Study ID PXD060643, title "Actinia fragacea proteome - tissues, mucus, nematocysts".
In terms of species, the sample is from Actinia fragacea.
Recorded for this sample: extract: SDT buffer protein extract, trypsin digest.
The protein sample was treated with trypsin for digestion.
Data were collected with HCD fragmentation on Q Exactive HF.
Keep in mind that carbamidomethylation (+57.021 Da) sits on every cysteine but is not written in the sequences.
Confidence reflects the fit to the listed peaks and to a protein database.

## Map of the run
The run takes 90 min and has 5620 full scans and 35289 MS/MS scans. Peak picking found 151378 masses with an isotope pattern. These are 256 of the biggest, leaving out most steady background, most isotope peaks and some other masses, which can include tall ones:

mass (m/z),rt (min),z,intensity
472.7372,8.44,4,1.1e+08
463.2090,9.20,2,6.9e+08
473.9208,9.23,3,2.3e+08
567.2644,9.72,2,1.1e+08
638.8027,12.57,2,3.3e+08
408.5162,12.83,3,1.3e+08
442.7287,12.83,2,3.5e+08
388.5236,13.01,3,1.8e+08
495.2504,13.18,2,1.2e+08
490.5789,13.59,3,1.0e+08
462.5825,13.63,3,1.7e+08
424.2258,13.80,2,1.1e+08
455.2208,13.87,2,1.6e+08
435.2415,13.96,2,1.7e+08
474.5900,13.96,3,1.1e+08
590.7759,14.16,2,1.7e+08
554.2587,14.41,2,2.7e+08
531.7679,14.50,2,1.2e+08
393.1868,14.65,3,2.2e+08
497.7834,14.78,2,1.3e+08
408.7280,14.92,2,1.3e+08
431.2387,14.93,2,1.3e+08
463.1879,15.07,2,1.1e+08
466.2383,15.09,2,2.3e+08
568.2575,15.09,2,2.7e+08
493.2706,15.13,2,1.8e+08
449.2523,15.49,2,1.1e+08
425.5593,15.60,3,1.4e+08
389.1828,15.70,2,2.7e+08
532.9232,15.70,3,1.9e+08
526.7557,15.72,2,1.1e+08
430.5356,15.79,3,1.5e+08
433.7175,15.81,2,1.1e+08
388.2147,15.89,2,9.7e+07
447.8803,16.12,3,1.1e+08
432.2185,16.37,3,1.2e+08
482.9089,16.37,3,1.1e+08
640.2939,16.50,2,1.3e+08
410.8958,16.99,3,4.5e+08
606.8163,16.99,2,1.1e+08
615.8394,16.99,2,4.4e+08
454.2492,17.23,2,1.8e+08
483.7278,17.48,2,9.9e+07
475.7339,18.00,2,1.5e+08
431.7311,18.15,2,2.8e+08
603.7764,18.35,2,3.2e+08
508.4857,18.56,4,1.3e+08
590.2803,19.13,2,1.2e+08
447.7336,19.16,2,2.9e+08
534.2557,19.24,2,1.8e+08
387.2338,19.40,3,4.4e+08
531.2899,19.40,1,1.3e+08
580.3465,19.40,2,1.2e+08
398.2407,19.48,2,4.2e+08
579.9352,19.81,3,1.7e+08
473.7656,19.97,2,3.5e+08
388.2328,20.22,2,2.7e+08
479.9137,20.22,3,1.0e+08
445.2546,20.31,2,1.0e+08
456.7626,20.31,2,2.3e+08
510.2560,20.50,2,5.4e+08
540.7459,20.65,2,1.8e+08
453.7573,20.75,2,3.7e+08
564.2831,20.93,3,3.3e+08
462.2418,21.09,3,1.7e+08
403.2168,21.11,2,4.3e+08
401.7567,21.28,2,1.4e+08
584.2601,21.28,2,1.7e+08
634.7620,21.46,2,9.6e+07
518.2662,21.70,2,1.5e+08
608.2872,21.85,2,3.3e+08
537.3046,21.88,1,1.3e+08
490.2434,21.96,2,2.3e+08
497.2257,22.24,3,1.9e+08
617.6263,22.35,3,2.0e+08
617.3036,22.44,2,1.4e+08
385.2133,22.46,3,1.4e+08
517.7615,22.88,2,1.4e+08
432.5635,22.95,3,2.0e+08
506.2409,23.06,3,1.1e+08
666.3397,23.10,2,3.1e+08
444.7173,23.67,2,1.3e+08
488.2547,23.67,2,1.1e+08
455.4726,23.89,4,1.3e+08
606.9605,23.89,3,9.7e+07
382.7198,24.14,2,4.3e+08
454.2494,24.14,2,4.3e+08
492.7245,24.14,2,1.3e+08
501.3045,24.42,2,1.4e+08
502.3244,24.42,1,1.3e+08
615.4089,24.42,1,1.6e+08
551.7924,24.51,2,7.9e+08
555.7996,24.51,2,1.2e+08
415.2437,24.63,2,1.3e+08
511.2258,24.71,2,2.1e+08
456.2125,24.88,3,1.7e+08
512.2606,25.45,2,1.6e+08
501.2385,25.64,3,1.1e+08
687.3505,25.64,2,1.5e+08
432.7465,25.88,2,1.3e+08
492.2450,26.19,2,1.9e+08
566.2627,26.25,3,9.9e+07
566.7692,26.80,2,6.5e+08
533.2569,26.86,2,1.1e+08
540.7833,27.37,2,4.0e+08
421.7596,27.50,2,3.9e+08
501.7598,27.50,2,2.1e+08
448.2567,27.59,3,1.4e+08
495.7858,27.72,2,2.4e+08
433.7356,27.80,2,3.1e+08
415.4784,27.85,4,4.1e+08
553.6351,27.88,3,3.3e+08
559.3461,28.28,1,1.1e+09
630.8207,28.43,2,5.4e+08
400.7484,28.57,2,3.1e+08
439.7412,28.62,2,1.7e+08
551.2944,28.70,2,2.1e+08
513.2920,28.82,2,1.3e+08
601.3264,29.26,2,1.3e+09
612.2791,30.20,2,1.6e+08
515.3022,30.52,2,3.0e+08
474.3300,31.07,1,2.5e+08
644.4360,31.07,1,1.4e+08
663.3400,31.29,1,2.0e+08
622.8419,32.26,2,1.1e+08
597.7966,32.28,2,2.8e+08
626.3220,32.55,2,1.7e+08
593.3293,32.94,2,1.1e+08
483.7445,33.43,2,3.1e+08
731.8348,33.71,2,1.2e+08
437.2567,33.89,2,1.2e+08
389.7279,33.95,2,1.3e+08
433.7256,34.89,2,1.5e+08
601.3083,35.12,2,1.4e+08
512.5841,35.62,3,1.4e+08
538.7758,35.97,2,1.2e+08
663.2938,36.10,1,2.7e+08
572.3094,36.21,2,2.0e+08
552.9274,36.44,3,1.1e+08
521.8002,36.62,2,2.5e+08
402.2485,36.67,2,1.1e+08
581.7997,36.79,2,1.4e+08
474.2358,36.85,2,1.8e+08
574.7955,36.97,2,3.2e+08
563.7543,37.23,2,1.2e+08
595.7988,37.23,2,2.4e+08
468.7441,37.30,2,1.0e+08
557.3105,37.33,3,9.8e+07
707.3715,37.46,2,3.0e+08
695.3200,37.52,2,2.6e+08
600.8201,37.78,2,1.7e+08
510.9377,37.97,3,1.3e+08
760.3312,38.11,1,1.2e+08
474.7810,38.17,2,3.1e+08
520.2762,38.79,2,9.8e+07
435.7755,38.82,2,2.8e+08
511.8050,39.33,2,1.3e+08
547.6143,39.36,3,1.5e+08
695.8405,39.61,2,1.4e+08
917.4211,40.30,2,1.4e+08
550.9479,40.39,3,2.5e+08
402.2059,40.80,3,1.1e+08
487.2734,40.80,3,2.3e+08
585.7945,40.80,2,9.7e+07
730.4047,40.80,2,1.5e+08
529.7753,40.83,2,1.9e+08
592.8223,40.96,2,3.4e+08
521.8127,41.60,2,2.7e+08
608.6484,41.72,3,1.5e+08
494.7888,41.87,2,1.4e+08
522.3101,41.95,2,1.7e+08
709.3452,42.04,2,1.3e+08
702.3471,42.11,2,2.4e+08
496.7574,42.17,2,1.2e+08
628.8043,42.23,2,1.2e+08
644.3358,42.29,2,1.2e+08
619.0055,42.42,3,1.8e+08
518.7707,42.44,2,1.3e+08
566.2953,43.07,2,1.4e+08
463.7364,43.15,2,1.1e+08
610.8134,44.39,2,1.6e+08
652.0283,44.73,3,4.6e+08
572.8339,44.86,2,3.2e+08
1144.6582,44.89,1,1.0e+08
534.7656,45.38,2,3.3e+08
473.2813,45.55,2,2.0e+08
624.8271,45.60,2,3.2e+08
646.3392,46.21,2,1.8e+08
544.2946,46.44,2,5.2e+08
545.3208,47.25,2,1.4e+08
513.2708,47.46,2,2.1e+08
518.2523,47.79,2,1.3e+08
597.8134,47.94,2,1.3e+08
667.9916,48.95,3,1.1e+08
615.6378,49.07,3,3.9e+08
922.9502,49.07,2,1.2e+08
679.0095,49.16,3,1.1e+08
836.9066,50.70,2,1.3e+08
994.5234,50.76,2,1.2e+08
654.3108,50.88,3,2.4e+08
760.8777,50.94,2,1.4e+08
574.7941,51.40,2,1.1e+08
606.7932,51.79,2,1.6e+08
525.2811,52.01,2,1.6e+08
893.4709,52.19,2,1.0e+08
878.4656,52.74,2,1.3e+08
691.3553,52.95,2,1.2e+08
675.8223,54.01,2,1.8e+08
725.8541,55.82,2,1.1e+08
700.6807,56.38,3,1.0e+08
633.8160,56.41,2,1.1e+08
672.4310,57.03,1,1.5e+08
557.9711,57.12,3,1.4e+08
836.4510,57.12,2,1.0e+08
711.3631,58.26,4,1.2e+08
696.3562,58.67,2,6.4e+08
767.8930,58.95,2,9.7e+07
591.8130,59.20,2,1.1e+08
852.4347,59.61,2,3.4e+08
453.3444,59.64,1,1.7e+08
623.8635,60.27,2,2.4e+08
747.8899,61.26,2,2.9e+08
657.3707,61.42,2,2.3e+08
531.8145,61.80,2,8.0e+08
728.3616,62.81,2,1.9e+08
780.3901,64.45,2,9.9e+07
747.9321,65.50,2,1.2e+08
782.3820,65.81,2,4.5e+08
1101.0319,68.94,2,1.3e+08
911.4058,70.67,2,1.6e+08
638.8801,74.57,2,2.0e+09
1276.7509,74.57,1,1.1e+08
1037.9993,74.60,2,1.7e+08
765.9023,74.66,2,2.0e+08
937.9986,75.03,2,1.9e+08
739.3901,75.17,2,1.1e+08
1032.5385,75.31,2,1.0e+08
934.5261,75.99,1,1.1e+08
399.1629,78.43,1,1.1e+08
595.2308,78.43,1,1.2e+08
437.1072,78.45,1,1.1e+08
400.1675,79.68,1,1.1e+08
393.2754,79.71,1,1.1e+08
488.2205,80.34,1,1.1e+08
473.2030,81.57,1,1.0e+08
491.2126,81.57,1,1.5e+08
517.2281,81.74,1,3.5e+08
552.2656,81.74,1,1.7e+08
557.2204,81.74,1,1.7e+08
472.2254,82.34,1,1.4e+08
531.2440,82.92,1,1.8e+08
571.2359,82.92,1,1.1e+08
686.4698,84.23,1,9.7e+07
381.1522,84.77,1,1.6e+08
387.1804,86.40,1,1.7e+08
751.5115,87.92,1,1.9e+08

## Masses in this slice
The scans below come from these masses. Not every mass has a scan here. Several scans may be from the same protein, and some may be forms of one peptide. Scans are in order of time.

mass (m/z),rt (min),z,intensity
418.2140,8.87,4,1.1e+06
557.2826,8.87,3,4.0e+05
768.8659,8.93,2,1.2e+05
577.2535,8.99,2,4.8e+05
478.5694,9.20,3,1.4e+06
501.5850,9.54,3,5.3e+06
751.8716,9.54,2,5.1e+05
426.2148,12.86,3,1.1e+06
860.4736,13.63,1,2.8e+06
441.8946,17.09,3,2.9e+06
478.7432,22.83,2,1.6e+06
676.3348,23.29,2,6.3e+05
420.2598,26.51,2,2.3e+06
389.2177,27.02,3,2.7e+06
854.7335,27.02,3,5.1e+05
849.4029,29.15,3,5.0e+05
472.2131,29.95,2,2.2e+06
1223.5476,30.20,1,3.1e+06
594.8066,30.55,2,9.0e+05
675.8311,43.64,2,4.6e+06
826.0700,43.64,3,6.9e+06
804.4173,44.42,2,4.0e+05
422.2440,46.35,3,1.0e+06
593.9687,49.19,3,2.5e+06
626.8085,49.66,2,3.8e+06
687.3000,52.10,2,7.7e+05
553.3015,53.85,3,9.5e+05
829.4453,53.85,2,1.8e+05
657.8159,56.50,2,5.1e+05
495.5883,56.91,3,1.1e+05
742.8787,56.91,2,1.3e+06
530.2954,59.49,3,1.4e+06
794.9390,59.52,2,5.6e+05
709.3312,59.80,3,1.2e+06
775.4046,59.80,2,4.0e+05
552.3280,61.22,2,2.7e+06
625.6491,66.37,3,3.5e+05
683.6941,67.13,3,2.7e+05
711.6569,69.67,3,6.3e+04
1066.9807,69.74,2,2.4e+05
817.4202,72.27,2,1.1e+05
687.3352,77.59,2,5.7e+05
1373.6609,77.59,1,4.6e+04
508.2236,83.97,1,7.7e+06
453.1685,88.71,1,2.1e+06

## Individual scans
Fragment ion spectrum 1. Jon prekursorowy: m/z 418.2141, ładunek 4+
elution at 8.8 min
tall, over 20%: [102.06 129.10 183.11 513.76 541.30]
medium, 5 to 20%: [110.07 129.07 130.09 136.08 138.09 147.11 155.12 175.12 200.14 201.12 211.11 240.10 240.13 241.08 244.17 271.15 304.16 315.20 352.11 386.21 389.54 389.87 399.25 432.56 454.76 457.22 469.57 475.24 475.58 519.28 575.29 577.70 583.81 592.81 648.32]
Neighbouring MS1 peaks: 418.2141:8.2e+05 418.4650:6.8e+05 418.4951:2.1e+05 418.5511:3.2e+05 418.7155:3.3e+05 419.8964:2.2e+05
Proposed peptides:
1) EVEQEEEKKPEAPK (highly likely, 90%)
From: Band 4.1-like protein 1 isoform X1 (LOC116298809, A0A6P8IC53, Actinia tenebrosa)
Annotated peaks:
129.10: y1-18
102.06: a1
541.30: y5
244.17: y2
201.12: a2
147.11: y1
271.15: y5^2
211.11: b2-18
592.81: y10^2
399.25: y7^2
130.09: y1-17
519.28: y9-18^2
315.20: y3
583.81: y10-18^2
648.32: y11-17^2
454.76: y8-18^2

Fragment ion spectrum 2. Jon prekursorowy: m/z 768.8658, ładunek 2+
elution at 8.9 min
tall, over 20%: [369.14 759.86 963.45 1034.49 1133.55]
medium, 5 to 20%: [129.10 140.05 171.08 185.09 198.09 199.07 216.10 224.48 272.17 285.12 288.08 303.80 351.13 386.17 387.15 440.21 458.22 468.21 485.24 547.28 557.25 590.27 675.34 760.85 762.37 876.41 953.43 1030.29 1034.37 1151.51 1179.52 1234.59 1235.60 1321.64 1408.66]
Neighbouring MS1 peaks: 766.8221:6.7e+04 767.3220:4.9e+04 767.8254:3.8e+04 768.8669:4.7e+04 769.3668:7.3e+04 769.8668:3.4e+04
Proposed peptides:
1) QSSTVASNSQSTSPR (almost certain, 99%)
From: Chromodomain-helicase-DNA-binding protein 4-like (LOC116305535, A0A6P8IZH3, Actinia tenebrosa)
Annotated peaks:
1034.49: y10
759.86: precursor-18^2
963.45: y9
1133.55: y11
876.41: y8
216.10: b2
1321.64: y13
675.34: y6
485.24: b5-18
199.07: b2-17
387.15: b4-17
198.09: b2-18
1408.66: y14
762.37: y7
272.17: y2
285.12: b3-18
547.28: y5
557.25: b6-17
1234.59: y12
386.17: b4-18
185.09: internal-SP

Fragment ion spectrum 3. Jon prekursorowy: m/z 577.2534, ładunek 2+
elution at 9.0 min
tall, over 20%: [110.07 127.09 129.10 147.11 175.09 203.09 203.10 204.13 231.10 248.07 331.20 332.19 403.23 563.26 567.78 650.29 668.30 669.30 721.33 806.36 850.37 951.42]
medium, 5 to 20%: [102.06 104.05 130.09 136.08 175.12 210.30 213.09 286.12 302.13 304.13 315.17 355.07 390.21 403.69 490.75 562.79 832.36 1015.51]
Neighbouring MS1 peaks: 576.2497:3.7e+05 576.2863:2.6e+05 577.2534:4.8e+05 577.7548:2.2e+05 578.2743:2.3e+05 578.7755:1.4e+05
Proposed peptides:
1) AMTEASCAQGK (almost certain, 99%)
From: Aminopeptidase (LOC116287513, A0A6P8H0U5, Actinia tenebrosa)
Annotated peaks:
721.33: y7
175.09: a2
951.42: y9
650.29: y6
129.10: y1-18
203.09: b2
850.37: y8
231.10: internal-TE
203.10: internal-TE-28
204.13: y2
403.23: y4
248.07: internal-SC
563.26: y5
147.11: y1
332.19: y3
130.09: y1-17
304.13: b3
315.17: y3-17
302.13: internal-TEA
213.09: internal-TE-18
104.05: immonium M
832.36: y8-18
286.12: b3-18
102.06: immonium E

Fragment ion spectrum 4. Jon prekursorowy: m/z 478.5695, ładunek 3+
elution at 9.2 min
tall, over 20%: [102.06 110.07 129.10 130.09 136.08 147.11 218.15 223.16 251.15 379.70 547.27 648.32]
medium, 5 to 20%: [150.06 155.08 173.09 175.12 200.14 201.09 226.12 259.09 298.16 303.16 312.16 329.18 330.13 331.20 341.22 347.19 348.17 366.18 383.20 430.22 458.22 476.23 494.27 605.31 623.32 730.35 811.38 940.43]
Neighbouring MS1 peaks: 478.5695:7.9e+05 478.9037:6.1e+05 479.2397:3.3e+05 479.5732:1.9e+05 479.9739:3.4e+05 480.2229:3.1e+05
Proposed peptides:
1) HLDKEYTAEEAK (almost certain, 99%)
From: Glucosidase 2 subunit beta (LOC116287952, A0A6P8HD93, Actinia tenebrosa)
Annotated peaks:
110.07: immonium H
136.08: immonium Y
129.10: y1-18
218.15: y2
147.11: y1
547.27: y5
251.15: b2
648.32: y6
130.09: y1-17
223.16: a2
102.06: immonium E
811.38: y7
303.16: b5-18^2
366.18: b3
605.31: b5-18
312.16: b5^2
201.09: internal-AE
173.09: internal-TA
476.23: y4
329.18: y3-18
330.13: internal-AEE
347.19: y3
348.17: b3-18
494.27: b4
200.14: y2-18
458.22: y4-18
623.32: b5
940.43: y8
259.09: internal-EE
155.08: internal-TA-18

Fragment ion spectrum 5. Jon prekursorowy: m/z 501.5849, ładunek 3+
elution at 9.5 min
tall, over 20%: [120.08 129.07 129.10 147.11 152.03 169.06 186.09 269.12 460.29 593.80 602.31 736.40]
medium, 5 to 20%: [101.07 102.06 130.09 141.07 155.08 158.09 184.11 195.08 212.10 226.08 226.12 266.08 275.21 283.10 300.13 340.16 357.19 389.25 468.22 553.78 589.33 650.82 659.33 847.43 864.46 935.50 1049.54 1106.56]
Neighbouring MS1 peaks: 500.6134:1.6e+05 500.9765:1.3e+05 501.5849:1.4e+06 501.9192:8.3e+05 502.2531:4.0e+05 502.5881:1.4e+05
Proposed peptides:
1) GQNPGNAQFEANKK (almost certain, 99%)
From: Uncharacterized protein LOC116290842 (LOC116290842, A0A6P8HFQ7, Actinia tenebrosa)
Annotated peaks:
186.09: b2
602.31: y11^2
169.06: b2-17
129.10: y1-18
736.40: y6
269.12: internal-NPG
147.11: y1
460.29: y4
593.80: y11-17^2
120.08: immonium F
283.10: b3-17
589.33: y5
1106.56: y10
340.16: internal-QNP
935.50: y8
659.33: y12^2
864.46: y7
300.13: b3
1049.54: y9
212.10: internal-NP
553.78: y10^2
155.08: internal-PG
130.09: y1-17
102.06: immonium E
650.82: y12-17^2
275.21: y2
847.43: y7-17
389.25: y3
468.22: internal-PGNAQ
101.07: immonium Q
158.09: a2
184.11: internal-NP-28

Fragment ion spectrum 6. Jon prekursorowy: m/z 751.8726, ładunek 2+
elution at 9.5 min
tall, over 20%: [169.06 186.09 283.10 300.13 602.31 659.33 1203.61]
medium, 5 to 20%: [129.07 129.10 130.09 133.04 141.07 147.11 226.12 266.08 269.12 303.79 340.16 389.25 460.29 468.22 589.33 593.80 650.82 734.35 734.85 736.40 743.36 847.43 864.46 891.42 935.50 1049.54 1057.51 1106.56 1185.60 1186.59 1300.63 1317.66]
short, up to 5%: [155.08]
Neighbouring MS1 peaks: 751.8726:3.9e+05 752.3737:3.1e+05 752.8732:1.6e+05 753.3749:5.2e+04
Same neutral mass as scan 5, at another charge and at about the same time. Recurring here: scan 5's y5, y6, y7, y8, y9, y10, y11^2 and y12^2.
Proposed peptides:
1) GQNPGNAQFEANKK (almost certain, 99%)
From: Uncharacterized protein LOC116290842 (LOC116290842, A0A6P8HFQ7, Actinia tenebrosa)
Annotated peaks:
602.31: y11^2
1203.61: y11
186.09: b2
283.10: b3-17
300.13: b3
659.33: y12^2
169.06: b2-17
736.40: y6
1106.56: y10
129.10: y1-18
935.50: y8
460.29: y4
593.80: y11-17^2
1049.54: y9
269.12: internal-NPG
1186.59: y11-17
864.46: y7
589.33: y5
1317.66: y12
650.82: y12-17^2
147.11: y1
743.36: precursor-17^2
340.16: internal-QNP
847.43: y7-17
468.22: internal-PGNAQ
389.25: y3
1185.60: y11-18
1300.63: y12-17
130.09: y1-17
155.08: internal-PG

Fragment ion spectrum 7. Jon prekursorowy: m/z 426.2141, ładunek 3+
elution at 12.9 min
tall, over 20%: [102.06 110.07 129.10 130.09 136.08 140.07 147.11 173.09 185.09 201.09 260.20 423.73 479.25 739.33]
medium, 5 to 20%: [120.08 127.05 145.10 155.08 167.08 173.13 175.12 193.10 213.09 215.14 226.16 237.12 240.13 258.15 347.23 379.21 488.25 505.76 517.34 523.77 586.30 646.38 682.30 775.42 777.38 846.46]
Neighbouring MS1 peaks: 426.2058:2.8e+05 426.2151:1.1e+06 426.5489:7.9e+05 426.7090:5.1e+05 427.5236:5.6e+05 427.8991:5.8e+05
Proposed peptides:
1) ETAEAEEKELK (almost certain, 99%)
From: Glucosidase 2 subunit beta (LOC116287952, A0A6P8HD93, Actinia tenebrosa)
Annotated peaks:
129.10: y1-18
102.06: a1
147.11: y1
479.25: y8-18^2
423.73: y7^2
130.09: y1-17
260.20: y2
846.46: y7
213.09: b2-18
646.38: y5
523.77: y9^2
488.25: y8^2
775.42: y6
379.21: y6-18^2
517.34: y4

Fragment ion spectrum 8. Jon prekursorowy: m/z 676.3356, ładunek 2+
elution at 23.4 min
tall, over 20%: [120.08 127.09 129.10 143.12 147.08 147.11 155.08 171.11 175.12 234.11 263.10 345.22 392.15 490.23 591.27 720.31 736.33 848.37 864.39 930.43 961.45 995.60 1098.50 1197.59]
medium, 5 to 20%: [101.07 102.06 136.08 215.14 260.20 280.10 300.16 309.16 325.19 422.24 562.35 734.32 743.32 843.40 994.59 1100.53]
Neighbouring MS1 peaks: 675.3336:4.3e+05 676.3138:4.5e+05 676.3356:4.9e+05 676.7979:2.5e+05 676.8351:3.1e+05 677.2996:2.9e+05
Proposed peptides:
1) GPPGISGTDGSPGPR (highly likely, 90%)
From: Collagen alpha chain-like (LOC116301179, A0A6P8IHH8, Actinia tenebrosa)
Annotated peaks:
1197.59: y13
127.09: a2
155.08: b2
930.43: y10
175.12: y1
1100.53: y12
309.16: b4
843.40: y9
422.24: b5
Probably mixed in: FDELQEQCQR, 2+, precursor 676.80. Ions: b2 263.10, b3 392.15, y4 591.27, y5 720.31, y6 848.37, y7 961.45

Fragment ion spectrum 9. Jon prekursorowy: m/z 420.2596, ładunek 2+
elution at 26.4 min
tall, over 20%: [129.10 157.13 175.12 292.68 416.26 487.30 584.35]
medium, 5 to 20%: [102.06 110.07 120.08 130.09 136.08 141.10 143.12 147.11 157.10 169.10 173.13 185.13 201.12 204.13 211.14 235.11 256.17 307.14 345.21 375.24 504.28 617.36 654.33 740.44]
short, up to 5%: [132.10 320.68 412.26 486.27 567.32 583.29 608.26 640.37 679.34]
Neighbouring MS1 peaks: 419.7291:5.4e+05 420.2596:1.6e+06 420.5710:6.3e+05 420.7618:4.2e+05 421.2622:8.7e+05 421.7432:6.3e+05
Proposed peptides:
1) VGVPAGALR (almost certain, 99%)
From: WASH complex subunit 3 (LOC116289932, A0A6P8H8G9, Actinia tenebrosa)
Annotated peaks:
584.35: y6
292.68: y6^2
487.30: y5
157.13: internal-AL-28
416.26: y4
175.12: y1
129.10: a2
157.10: b2
740.44: y8
141.10: internal-PA-28
185.13: internal-AL
169.10: internal-PA
256.17: b3
567.32: y6-17

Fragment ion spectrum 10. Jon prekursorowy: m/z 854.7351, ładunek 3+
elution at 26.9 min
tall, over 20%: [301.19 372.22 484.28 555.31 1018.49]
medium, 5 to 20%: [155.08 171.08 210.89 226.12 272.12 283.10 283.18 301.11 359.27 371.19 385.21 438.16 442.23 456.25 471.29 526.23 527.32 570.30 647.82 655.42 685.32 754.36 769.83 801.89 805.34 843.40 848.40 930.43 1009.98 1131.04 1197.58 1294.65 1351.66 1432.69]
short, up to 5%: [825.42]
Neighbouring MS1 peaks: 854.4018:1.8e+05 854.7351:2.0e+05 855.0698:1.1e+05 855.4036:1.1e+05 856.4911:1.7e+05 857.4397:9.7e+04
Proposed peptides:
1) EGDPGAP[Oxidation]GSMGPK[Methyl]GPPGISGTDGSPGPR (less likely, 25%)
2) EGDPGAPGSM[Oxidation]GPK[Methyl]GPPGISGTDGSPGPR (less likely, 10%)
3) none of these (more likely than not, 65%)
From: Collagen alpha chain-like (LOC116301179, A0A6P8IHH8, Actinia tenebrosa), if the peptide is right
Annotated peaks under the best match:
1018.49: y22^2
1131.04: y25^2
438.16: b5-18
930.43: y10
1351.66: y15
685.32: y7
647.82: y14^2
570.30: y6
1294.65: y14
226.12: internal-PGA
1009.98: y22-17^2
843.40: y9
1197.58: y13

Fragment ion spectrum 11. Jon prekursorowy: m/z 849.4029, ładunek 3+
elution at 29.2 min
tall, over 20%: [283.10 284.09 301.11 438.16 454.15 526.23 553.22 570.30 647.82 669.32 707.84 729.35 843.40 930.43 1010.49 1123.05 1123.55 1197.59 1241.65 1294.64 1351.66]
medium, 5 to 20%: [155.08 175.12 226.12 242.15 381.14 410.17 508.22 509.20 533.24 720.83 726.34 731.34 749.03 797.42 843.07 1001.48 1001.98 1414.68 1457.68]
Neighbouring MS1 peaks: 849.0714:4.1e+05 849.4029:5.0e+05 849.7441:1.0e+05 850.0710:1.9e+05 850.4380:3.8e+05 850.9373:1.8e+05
Proposed peptides:
1) EGDPGAPGSMGPK[Methyl]GPPGISGTDGSPGPR (less likely, 35%)
2) none of these (more likely than not, 65%)
From: Collagen alpha chain-like (LOC116301179, A0A6P8IHH8, Actinia tenebrosa), if the peptide is right
Annotated peaks:
1010.49: y22^2
1123.55: y25^2+i
438.16: b5-18
1123.05: y25^2
930.43: y10
1351.66: y15
843.40: y9
570.30: y6
647.82: y14^2
1294.64: y14
284.09: b3-18
1197.59: y13
1001.98: y22-17^2
226.12: internal-PGA
509.20: b6-18
155.08: internal-PG
381.14: b4-18
175.12: y1

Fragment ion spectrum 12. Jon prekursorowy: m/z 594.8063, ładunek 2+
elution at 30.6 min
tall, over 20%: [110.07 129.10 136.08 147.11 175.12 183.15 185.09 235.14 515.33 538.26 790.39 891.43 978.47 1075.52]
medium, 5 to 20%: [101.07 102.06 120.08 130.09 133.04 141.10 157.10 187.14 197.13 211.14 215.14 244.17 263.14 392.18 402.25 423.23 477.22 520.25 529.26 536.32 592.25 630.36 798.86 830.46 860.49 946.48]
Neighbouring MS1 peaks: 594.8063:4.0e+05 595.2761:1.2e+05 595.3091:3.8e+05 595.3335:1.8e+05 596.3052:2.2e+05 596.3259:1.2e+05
Proposed peptides:
1) IPSTCDIQVR (almost certain, 99%)
From: Protein-glucosylgalactosylhydroxylysine glucosidase (LOC116290584, A0A6P8HET2, Actinia tenebrosa)
Annotated peaks:
538.26: y9^2
978.47: y8
891.43: y7
175.12: y1
790.39: y6
1075.52: y9
185.09: internal-PS
515.33: y4
183.15: a2
101.07: immonium Q
133.04: immonium C(cam)
157.10: internal-PS-28
630.36: y5
211.14: b2
529.26: y9-18^2
402.25: y3

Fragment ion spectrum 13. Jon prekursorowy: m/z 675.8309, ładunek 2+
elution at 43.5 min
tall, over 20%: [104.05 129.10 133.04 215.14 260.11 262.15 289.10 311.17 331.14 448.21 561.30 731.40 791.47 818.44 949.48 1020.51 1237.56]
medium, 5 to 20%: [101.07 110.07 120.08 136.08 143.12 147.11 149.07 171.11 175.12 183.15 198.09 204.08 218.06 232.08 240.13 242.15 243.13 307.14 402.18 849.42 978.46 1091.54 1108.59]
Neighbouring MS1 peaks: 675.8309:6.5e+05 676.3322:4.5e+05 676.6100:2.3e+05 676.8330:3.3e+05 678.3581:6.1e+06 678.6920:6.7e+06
Proposed peptides:
1) IGCAMSGLIADSR (almost certain, 99%)
From: Proteasome subunit alpha type (LOC116305451, A0A6P8IZM9, Actinia tenebrosa)
Annotated peaks:
818.44: y8
949.48: y9
262.15: y2
1020.51: y10
731.40: y7
133.04: immonium C(cam)
331.14: b3
1237.56: y12
104.05: immonium M
289.10: internal-GCA
561.30: y5
448.21: y4
232.08: internal-CA
171.11: b2
143.12: a2
175.12: y1
402.18: b4
218.06: internal-GC
204.08: internal-CA-28

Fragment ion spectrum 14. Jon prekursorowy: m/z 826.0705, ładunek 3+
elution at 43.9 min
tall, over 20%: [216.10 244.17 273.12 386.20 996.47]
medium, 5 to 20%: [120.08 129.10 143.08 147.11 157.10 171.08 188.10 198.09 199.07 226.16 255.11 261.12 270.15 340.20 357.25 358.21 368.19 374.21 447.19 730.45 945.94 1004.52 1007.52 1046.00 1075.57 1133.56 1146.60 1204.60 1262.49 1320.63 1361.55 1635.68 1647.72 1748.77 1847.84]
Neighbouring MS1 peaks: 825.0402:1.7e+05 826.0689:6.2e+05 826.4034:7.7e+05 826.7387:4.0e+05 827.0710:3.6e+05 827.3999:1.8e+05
Proposed peptides:
1) KKDPSAVN[Deamidated]DSLNEEESMEKPVK at M+1 (less likely, 30%)
2) KKDPSAVNDSLN[Deamidated]EEESMEKPVK at M+1 (less likely, 25%)
3) AVGSAENGLSCPKM[Oxidation]PKNCAEVLK (less likely, 15%)
4) none of these (less likely, 30%)
From: Chromodomain-helicase-DNA-binding protein 4-like (LOC116305535, A0A6P8IZH3, Actinia tenebrosa), if the peptide is right
Annotated peaks under the best match:
129.10: b2^2
147.11: y1
270.15: b5-17^2

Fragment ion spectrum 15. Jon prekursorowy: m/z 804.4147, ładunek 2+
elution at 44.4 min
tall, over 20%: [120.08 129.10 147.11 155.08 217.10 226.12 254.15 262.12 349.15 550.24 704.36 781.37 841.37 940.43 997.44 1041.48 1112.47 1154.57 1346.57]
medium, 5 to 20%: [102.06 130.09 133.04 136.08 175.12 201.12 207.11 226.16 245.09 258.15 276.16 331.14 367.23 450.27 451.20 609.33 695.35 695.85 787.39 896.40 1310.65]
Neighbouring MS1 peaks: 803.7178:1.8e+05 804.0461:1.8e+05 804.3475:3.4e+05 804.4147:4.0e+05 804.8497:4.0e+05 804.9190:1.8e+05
Proposed peptides:
1) LSPGVLTVYQGGSSDK (highly likely, 90%)
From: ATP synthase F(1) complex subunit delta, mitochondrial (LOC116294842, A0A6P8HT25, Actinia tenebrosa)
Annotated peaks:
1041.48: y10
841.37: y8
1154.57: y11
254.15: internal-PGV
129.10: y1-18
704.36: y14^2
940.43: y9
147.11: y1
349.15: internal-YQG
550.24: y6
367.23: internal-PGVL
201.12: b2
136.08: immonium Y
695.85: y14-18^2+i
1310.65: y13
695.35: y14-18^2
130.09: y1-17

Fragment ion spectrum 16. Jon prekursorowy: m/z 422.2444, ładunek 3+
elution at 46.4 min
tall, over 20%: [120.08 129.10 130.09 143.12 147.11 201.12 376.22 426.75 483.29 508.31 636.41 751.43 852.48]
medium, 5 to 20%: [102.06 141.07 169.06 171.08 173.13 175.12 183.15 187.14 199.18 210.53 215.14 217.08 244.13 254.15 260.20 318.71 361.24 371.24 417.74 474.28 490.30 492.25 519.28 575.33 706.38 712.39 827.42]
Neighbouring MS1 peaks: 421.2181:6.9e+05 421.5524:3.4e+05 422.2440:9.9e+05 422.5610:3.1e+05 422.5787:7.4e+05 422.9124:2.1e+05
Proposed peptides: not identified

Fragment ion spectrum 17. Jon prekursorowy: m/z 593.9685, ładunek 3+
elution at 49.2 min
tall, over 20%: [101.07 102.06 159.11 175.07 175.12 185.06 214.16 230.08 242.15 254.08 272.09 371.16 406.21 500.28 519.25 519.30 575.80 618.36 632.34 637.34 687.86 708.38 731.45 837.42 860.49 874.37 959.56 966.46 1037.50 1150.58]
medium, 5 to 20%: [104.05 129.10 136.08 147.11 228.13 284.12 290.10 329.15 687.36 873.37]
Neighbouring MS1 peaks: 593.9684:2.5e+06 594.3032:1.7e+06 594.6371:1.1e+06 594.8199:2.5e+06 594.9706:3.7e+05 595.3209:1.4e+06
Proposed peptides:
1) DSSVQILAEEAHPLDR (almost certain, 99%)
From: ATP synthase F(1) complex subunit delta, mitochondrial (LOC116294842, A0A6P8HT25, Actinia tenebrosa)
Annotated peaks:
500.28: y4
272.09: b3-18
1037.50: y9
575.80: y10^2
1150.58: y10
637.34: y5
519.25: y9^2
101.07: immonium Q
966.46: y8
175.12: y1
687.86: y12-17^2
214.16: internal-QI-28
175.07: a2
708.38: y6
837.42: y7
371.16: b4-18
185.06: b2-18
242.15: internal-QI
102.06: immonium E
632.34: y11^2
290.10: b3
228.13: internal-VQ
687.36: y12-18^2
Probably mixed in: DNVEIVLMQK, 2+, precursor 594.82. Ions: y1 147.11, b2 230.08, b3 329.15, y3 406.21, y4 519.30, y5 618.36, y6 731.45, y7 860.49, y8 959.56

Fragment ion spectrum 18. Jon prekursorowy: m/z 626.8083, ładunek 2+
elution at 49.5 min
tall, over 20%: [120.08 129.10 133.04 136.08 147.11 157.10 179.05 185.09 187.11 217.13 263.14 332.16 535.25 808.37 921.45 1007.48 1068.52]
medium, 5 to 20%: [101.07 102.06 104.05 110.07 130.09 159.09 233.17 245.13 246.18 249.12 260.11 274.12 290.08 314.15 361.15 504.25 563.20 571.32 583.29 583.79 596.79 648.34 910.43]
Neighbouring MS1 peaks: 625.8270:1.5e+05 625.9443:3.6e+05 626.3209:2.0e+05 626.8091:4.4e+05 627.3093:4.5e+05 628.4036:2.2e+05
Proposed peptides:
1) SPFLCICEVK (almost certain, 99%)
From: Adipose-secreted signaling protein (LOC116304549, A0A6P8IVK1, Actinia tenebrosa)
Annotated peaks:
120.08: immonium F
157.10: a2
808.37: y6
185.09: b2
921.45: y7
332.16: b3
1068.52: y8
133.04: immonium C(cam)
129.10: y1-18
147.11: y1
535.25: y4
217.13: internal-PF-28
130.09: y1-17
246.18: y2
245.13: internal-PF
648.34: y5
583.79: y9^2+i
563.20: internal-CICE
583.29: y9^2
274.12: internal-LC
314.15: b3-18
102.06: immonium E
290.08: internal-CE

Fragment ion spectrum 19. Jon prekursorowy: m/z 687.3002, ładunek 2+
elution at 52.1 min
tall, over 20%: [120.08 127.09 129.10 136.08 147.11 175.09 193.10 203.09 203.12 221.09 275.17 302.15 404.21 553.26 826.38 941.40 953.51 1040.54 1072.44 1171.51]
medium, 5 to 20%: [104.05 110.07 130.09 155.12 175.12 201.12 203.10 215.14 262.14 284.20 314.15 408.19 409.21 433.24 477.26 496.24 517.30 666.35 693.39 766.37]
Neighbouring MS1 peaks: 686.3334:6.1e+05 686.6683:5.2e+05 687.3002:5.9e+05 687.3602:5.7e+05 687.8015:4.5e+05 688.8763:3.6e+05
Proposed peptides:
1) AMVMDCIGSFDK (almost certain, 99%)
From: Uncharacterized protein LOC116290842 (LOC116290842, A0A6P8HFQ7, Actinia tenebrosa)
Annotated peaks:
203.09: b2
175.09: a2
1072.44: y9
941.40: y8
553.26: y5
129.10: y1-18
1171.51: y10
120.08: immonium F
826.38: y7
302.15: b3
147.11: y1
104.05: immonium M
262.14: y2
496.24: y4
666.35: y6
130.09: y1-17
409.21: y3

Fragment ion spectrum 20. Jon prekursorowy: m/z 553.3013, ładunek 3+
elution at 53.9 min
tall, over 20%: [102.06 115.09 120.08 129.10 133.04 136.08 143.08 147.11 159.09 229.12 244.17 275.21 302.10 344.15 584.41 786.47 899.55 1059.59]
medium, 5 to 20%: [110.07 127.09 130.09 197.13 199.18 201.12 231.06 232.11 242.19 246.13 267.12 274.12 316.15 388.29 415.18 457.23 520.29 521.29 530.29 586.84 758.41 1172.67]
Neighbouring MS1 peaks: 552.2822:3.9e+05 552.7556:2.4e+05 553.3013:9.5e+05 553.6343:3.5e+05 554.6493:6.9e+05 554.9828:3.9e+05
Proposed peptides:
1) AADDLLCLSDPVLKK (almost certain, 99%)
From: Uncharacterized protein LOC116295502 (LOC116295502, A0A6P8HV56, Actinia tenebrosa)
Annotated peaks:
115.09: a2
584.41: y5
129.10: y1-18
143.08: b2
1059.59: y9
344.15: internal-DDL
133.04: immonium C(cam)
786.47: y7
899.55: y8
147.11: y1
229.12: internal-DL
302.10: internal-ADD
275.21: y2
274.12: internal-LC
521.29: y9-18^2
201.12: internal-LS
130.09: y1-17
1172.67: y10
246.13: internal-LC-28
530.29: y9^2
586.84: y10^2
758.41: y13^2
231.06: internal-DD
415.18: internal-ADDL
197.13: internal-PV
316.15: internal-LSD
242.19: internal-LK
457.23: internal-DDLL
388.29: y3

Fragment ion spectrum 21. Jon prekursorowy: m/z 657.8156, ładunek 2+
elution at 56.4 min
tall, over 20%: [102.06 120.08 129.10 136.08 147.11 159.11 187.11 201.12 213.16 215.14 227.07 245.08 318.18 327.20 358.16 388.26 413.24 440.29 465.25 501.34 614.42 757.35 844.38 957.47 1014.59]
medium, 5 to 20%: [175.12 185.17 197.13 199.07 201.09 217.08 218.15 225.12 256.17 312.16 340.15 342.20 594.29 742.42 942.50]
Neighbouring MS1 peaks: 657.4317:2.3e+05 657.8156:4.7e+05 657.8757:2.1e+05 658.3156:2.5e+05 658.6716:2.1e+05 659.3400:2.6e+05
Proposed peptides:
1) EDLLSYEFGNK (almost certain, 99%)
From: Uncharacterized protein LOC116293369 (LOC116293369, A0A6P8HJT9, Actinia tenebrosa)
Annotated peaks:
844.38: y7
245.08: b2
129.10: y1-18
465.25: y4
957.47: y8
147.11: y1
102.06: a1
120.08: immonium F
358.16: b3
136.08: immonium Y
757.35: y6
201.12: internal-LS
227.07: b2-18
318.18: y3
342.20: internal-DLL
340.15: b3-18
594.29: y5
217.08: a2

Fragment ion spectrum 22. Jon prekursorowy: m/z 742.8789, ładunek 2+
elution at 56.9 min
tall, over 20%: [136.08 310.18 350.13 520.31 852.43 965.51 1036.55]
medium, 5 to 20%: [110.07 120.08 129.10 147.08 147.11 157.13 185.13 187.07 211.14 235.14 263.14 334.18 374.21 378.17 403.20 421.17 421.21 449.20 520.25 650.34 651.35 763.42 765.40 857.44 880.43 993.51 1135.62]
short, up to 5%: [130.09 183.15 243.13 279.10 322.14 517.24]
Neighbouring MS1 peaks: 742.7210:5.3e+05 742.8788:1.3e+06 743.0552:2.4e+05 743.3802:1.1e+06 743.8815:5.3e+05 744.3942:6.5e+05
Proposed peptides:
1) ADYVALSNMPIYK (almost certain, 99%)
From: Aminopeptidase (LOC116287513, A0A6P8H0U5, Actinia tenebrosa)
Annotated peaks:
136.08: immonium Y
520.31: y4
350.13: b3
1036.55: y9
852.43: y7
965.51: y8
310.18: y2
235.14: internal-YV-28
449.20: b4
147.11: y1
211.14: internal-PI
263.14: internal-YV
1135.62: y10
651.35: y5
765.40: y6
129.10: y1-18
421.21: a4
185.13: internal-AL
374.21: internal-PIY
187.07: b2
157.13: internal-AL-28
378.17: internal-DYV
334.18: internal-YVA
183.15: internal-PI-28
279.10: internal-DY
322.14: a3
130.09: y1-17

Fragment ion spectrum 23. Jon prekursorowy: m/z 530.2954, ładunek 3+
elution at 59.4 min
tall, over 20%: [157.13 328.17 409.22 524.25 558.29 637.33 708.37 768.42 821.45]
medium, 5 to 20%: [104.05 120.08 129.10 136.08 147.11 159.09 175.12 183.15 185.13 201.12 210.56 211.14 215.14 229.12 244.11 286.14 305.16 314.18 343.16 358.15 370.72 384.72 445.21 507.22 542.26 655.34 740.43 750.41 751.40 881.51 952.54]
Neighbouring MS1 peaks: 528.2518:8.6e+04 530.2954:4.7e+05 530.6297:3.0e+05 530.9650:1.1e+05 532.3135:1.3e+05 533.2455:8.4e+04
Proposed peptides:
1) SKNDLPLIAIDSFR (almost certain, 98%)
From: Endoplasmic reticulum resident protein 44-like (LOC116306711, A0A6P8IZQ9, Actinia tenebrosa)
Annotated peaks:
708.37: y6
524.25: y4
637.33: y5
768.42: b7
409.22: y3
821.45: y7
558.29: b5
157.13: internal-IA-28
328.17: b6^2
120.08: immonium F
201.12: internal-DL-28
175.12: y1
655.34: b6
211.14: internal-LP
185.13: internal-IA
183.15: internal-LP-28
881.51: b8
740.43: a7
343.16: internal-NDL
229.12: internal-DL
445.21: b4
751.40: b7-17
507.22: y4-17
384.72: b7^2
305.16: y2-17
952.54: b9
750.41: b7-18

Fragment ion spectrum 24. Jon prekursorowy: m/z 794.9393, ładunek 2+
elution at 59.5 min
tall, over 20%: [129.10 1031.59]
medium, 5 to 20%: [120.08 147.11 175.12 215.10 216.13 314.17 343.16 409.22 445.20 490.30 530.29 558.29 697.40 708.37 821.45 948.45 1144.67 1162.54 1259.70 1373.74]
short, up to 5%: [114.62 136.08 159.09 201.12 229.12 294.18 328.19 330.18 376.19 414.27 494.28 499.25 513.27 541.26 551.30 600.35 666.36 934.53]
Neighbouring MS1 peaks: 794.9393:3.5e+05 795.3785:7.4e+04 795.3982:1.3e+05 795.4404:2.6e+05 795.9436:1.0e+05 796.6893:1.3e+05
Same neutral mass as scan 23, at another charge and at about the same time. Shared peaks include that scan's b4, b5, y1, y3, y6 and y7.
Proposed peptides:
1) SKNDLPLIAIDSFR (almost certain, 99%)
From: Endoplasmic reticulum resident protein 44-like (LOC116306711, A0A6P8IZQ9, Actinia tenebrosa)
Annotated peaks:
1031.59: y9
1373.74: y12
558.29: b5
708.37: y6
216.13: b2
1144.67: y10
445.20: b4
120.08: immonium F
343.16: internal-NDL
409.22: y3
1259.70: y11
530.29: a5
821.45: y7
175.12: y1
934.53: y8
229.12: internal-DL
201.12: internal-DL-28
330.18: b3
541.26: b5-17

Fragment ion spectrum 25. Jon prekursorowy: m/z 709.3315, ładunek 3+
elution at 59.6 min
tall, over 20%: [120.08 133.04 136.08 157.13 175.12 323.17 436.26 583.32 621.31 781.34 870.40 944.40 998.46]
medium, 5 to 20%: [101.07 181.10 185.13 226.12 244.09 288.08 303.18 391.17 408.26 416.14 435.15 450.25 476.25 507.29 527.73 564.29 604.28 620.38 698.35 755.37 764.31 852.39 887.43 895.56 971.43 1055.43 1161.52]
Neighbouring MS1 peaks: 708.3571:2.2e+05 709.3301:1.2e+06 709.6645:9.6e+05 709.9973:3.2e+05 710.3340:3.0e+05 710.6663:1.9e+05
Proposed peptides: none found

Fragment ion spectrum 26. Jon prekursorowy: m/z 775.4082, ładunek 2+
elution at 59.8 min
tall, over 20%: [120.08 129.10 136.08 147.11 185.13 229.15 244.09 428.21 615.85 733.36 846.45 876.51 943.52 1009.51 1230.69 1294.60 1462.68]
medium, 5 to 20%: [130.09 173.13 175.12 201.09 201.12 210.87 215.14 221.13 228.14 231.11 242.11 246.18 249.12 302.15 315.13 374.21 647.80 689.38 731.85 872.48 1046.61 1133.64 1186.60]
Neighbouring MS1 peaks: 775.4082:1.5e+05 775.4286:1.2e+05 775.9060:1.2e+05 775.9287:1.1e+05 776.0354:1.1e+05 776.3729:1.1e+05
Proposed peptides:
1) IAENIYIPFDAQR (almost certain, 99%)
From: Protein-glucosylgalactosylhydroxylysine glucosidase (LOC116290584, A0A6P8HET2, Actinia tenebrosa)
Annotated peaks:
733.36: y6
120.08: immonium F
1009.51: y8
136.08: immonium Y
428.21: b4
846.45: y7
185.13: b2
244.09: internal-EN
175.12: y1
374.21: y3
315.13: internal-AEN
228.14: internal-NI
201.09: internal-AE

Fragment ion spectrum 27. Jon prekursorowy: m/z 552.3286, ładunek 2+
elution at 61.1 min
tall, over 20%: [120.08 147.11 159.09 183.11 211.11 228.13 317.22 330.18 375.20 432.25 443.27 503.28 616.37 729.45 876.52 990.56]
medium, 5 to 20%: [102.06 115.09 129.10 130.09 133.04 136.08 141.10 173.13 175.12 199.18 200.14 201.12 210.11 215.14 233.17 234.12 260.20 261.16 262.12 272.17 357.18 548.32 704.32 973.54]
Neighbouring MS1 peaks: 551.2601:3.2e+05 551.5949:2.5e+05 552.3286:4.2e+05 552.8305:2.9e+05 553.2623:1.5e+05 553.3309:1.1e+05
Proposed peptides:
1) INFLIADGLK (almost certain, 99%)
From: Endoplasmic reticulum resident protein 44-like (LOC116306711, A0A6P8IZQ9, Actinia tenebrosa)
Annotated peaks:
228.13: b2
616.37: y6
120.08: immonium F
876.52: y8
503.28: y5
729.45: y7
317.22: y3
375.20: b3
990.56: y9
432.25: y4
211.11: b2-17
147.11: y1
129.10: y1-18
233.17: internal-FL-28
234.12: internal-NF-28
200.14: a2
261.16: internal-FL
130.09: y1-17
262.12: internal-NF
357.18: internal-IADG
260.20: y2
973.54: y9-17

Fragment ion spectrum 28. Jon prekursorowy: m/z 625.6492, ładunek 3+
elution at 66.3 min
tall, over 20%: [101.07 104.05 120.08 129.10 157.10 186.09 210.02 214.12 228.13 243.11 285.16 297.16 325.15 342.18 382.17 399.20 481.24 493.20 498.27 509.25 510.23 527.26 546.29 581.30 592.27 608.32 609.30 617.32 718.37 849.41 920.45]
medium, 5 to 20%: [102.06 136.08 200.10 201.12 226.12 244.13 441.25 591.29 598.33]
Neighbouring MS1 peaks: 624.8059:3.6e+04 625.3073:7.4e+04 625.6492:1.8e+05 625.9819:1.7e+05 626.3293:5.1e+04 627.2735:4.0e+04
Proposed peptides:
1) GVSVAQAAEAAAMTAAQEAK (highly likely, 90%)
From: Low-density lipoprotein receptor 1-like isoform X1 (LOC116303266, A0A6P8IP65, Actinia tenebrosa)
Annotated peaks:
129.10: a2
342.18: internal-AQAA
718.37: y7
617.32: y6
849.41: y8
104.05: immonium M
546.29: y5
157.10: b2
214.12: internal-AAA
920.45: y9
101.07: immonium Q
201.12: y2-17
226.12: b3-18
102.06: immonium E
244.13: b3

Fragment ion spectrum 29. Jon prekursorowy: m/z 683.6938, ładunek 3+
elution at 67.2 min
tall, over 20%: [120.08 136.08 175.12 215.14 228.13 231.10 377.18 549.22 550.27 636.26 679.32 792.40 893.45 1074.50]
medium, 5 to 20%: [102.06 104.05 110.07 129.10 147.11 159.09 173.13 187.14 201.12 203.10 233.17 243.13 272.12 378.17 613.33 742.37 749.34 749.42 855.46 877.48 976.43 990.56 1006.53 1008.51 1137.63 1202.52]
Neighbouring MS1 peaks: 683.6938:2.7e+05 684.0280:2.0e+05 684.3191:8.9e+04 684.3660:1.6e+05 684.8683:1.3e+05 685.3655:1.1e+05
Proposed peptides: no confident match

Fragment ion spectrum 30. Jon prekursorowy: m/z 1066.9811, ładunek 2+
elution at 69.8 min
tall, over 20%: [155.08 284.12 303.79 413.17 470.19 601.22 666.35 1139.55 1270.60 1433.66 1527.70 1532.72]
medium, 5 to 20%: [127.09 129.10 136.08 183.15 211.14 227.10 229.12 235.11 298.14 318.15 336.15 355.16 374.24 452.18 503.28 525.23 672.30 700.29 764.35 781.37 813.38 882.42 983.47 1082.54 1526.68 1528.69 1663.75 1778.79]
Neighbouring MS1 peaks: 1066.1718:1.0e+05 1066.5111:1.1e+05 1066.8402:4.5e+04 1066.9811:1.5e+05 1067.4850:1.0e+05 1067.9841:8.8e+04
Proposed peptides:
1) GPEADMVYMGSLTDYENLK (almost certain, 99%)
From: Endoplasmic reticulum resident protein 44-like (LOC116306711, A0A6P8IZQ9, Actinia tenebrosa)
Annotated peaks:
1433.66: y12
1139.55: y10
1270.60: y11
470.19: b5
1532.72: y13
284.12: b3
666.35: y5
413.17: internal-PEAD
601.22: b6
155.08: b2
298.14: internal-PEA
882.42: y7
355.16: b4
227.10: internal-PE
700.29: b7
672.30: a7
1663.75: y14
374.24: y3
503.28: y4
136.08: immonium Y
127.09: a2
452.18: b5-18
1778.79: y15
781.37: y6
764.35: y6-17
129.10: y1-18
1082.54: y9

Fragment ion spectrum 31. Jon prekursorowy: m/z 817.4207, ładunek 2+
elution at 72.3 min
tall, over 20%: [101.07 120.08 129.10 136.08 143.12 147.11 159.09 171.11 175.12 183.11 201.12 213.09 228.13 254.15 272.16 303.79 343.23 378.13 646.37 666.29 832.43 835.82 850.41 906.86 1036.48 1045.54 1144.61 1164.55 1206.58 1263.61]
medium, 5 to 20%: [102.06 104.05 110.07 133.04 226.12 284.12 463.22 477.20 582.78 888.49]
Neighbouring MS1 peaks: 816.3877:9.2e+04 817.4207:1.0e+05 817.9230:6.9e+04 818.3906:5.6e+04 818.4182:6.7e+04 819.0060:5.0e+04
Proposed peptides:
1) LSAVGGIGEAICEMVK (almost certain, 99%)
From: Uncharacterized protein LOC116298953 (LOC116298953, A0A6P8IDD3, Actinia tenebrosa)
Annotated peaks:
1263.61: y12
1036.48: y9
254.15: b3-18
201.12: b2
183.11: b2-18
666.29: y5
272.16: b3
129.10: y1-18
850.41: y7
147.11: y1
228.13: internal-AVG
1206.58: y11
102.06: immonium E
133.04: immonium C(cam)
104.05: immonium M

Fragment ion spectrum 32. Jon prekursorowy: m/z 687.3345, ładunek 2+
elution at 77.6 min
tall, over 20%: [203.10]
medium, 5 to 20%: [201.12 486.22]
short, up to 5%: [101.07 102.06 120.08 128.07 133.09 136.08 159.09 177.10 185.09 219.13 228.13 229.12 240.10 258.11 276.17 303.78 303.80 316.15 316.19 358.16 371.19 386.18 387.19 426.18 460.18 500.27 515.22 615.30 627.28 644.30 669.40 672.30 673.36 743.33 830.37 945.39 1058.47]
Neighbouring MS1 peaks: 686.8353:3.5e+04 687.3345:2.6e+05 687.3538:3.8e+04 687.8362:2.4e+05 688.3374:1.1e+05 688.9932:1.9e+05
Proposed peptides:
1) DIEQWASDLLPS (almost certain, 99%)
From: 40S ribosomal protein S15a-like (LOC116303416, A0A6P8IRB2, Actinia tenebrosa)
Annotated peaks:
203.10: y2
201.12: a2
486.22: b4
258.11: internal-EQ
229.12: b2
743.33: b6
672.30: b5
358.16: b3
945.39: b8
387.19: internal-ASDL
830.37: b7
240.10: internal-EQ-18
644.30: a5
1058.47: b9
316.15: internal-SDL
185.09: y2-18
159.09: immonium W
316.19: y3
460.18: internal-WASD
386.18: internal-QWA
515.22: internal-EQWA
102.06: immonium E
371.19: internal-IEQ
101.07: immonium Q

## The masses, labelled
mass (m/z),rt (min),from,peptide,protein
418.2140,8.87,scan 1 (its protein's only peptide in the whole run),EVEQEEEKKPEAPK,Band 4.1-like protein 1 isoform X1 (A0A6P8IC53) (rests on one peptide)
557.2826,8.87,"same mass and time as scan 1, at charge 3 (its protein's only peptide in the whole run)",EVEQEEEKKPEAPK,Band 4.1-like protein 1 isoform X1 (A0A6P8IC53) (rests on one peptide)
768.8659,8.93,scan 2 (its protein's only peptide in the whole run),QSSTVASNSQSTSPR,Chromodomain-helicase-DNA-binding protein 4-like (A0A6P8IZH3) (rests on one peptide)
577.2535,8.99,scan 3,AMTEASCAQGK,Aminopeptidase (A0A6P8H0U5)
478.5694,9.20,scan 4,HLDKEYTAEEAK,Glucosidase 2 subunit beta (A0A6P8HD93)
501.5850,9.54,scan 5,GQNPGNAQFEANKK,Uncharacterized protein LOC116290842 (A0A6P8HFQ7)
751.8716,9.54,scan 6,GQNPGNAQFEANKK,Uncharacterized protein LOC116290842 (A0A6P8HFQ7)
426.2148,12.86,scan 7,ETAEAEEKELK,Glucosidase 2 subunit beta (A0A6P8HD93)
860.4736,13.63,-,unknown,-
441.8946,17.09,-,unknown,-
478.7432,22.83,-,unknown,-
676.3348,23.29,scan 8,GPPGISGTDGSPGPR,Collagen alpha chain-like (A0A6P8IHH8)
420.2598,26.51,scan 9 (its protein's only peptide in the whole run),VGVPAGALR,WASH complex subunit 3 (A0A6P8H8G9) (rests on one peptide)
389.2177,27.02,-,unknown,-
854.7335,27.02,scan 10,EGDPGAP[Oxidation]GSMGPK[Methyl]GPPGISGTDGSPGPR (only a guess),"Collagen alpha chain-like (A0A6P8IHH8), if the peptide is right"
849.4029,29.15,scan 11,EGDPGAPGSMGPK[Methyl]GPPGISGTDGSPGPR (only a guess),"Collagen alpha chain-like (A0A6P8IHH8), if the peptide is right"
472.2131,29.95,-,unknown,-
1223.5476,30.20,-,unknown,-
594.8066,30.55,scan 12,IPSTCDIQVR,Protein-glucosylgalactosylhydroxylysine glucosidase (A0A6P8HET2)
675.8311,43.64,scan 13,IGCAMSGLIADSR,Proteasome subunit alpha type (A0A6P8IZM9)
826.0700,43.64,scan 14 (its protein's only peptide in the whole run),KKDPSAVN[Deamidated]DSLNEEESMEKPVK at M+1 (only a guess),"Chromodomain-helicase-DNA-binding protein 4-like (A0A6P8IZH3), if the peptide is right (rests on one peptide)"
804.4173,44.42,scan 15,LSPGVLTVYQGGSSDK,"ATP synthase F(1) complex subunit delta, mitochondrial (A0A6P8HT25)"
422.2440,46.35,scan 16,unknown,-
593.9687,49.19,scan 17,DSSVQILAEEAHPLDR,"ATP synthase F(1) complex subunit delta, mitochondrial (A0A6P8HT25)"
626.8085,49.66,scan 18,SPFLCICEVK,Adipose-secreted signaling protein (A0A6P8IVK1)
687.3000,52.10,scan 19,AMVMDCIGSFDK,Uncharacterized protein LOC116290842 (A0A6P8HFQ7)
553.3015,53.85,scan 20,AADDLLCLSDPVLKK,Uncharacterized protein LOC116295502 (A0A6P8HV56)
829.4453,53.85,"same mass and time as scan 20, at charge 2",AADDLLCLSDPVLKK,Uncharacterized protein LOC116295502 (A0A6P8HV56)
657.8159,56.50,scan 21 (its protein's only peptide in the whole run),EDLLSYEFGNK,Uncharacterized protein LOC116293369 (A0A6P8HJT9) (rests on one peptide)
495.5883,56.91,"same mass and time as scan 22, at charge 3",ADYVALSNMPIYK,Aminopeptidase (A0A6P8H0U5)
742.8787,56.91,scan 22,ADYVALSNMPIYK,Aminopeptidase (A0A6P8H0U5)
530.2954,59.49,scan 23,SKNDLPLIAIDSFR,Endoplasmic reticulum resident protein 44-like (A0A6P8IZQ9)
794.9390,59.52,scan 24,SKNDLPLIAIDSFR,Endoplasmic reticulum resident protein 44-like (A0A6P8IZQ9)
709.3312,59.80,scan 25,unknown,-
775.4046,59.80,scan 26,IAENIYIPFDAQR,Protein-glucosylgalactosylhydroxylysine glucosidase (A0A6P8HET2)
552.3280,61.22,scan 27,INFLIADGLK,Endoplasmic reticulum resident protein 44-like (A0A6P8IZQ9)
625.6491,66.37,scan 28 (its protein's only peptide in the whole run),GVSVAQAAEAAAMTAAQEAK,Low-density lipoprotein receptor 1-like isoform X1 (A0A6P8IP65) (rests on one peptide)
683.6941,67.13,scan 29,unknown,-
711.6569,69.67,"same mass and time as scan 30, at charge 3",GPEADMVYMGSLTDYENLK,Endoplasmic reticulum resident protein 44-like (A0A6P8IZQ9)
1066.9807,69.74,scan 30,GPEADMVYMGSLTDYENLK,Endoplasmic reticulum resident protein 44-like (A0A6P8IZQ9)
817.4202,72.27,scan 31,LSAVGGIGEAICEMVK,Uncharacterized protein LOC116298953 (A0A6P8IDD3)
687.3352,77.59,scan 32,DIEQWASDLLPS,40S ribosomal protein S15a-like (A0A6P8IRB2)
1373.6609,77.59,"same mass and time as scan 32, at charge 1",DIEQWASDLLPS,40S ribosomal protein S15a-like (A0A6P8IRB2)
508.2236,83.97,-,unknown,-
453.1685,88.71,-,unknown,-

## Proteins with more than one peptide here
- Scans 3 and 22: 2 peptides of Aminopeptidase (LOC116287513, A0A6P8H0U5, Actinia tenebrosa). These scans cover residues 258-270 and 524-534 of its 809 residues.
- Scans 4 and 7: 2 peptides of Glucosidase 2 subunit beta (LOC116287952, A0A6P8HD93, Actinia tenebrosa). These scans cover residues 192-202 and 250-261 of its 490 residues.
- Scans 5, 6 and 19: 2 peptides of Uncharacterized protein LOC116290842 (LOC116290842, A0A6P8HFQ7, Actinia tenebrosa). These scans cover residues 42-55 and 197-208 of its 462 residues.
- Scans 12 and 26: 2 peptides of Protein-glucosylgalactosylhydroxylysine glucosidase (LOC116290584, A0A6P8HET2, Actinia tenebrosa). These scans cover residues 73-82 and 484-496 of its 706 residues.
- Scans 15 and 17: 2 peptides of ATP synthase F(1) complex subunit delta, mitochondrial (LOC116294842, A0A6P8HT25, Actinia tenebrosa). These scans cover residues 77-92 and 105-120 of its 165 residues.
- Scans 23, 24, 27 and 30: 3 peptides of Endoplasmic reticulum resident protein 44-like (LOC116306711, A0A6P8IZQ9, Actinia tenebrosa). These scans cover residues 210-228, 288-297 and 308-321 of its 430 residues.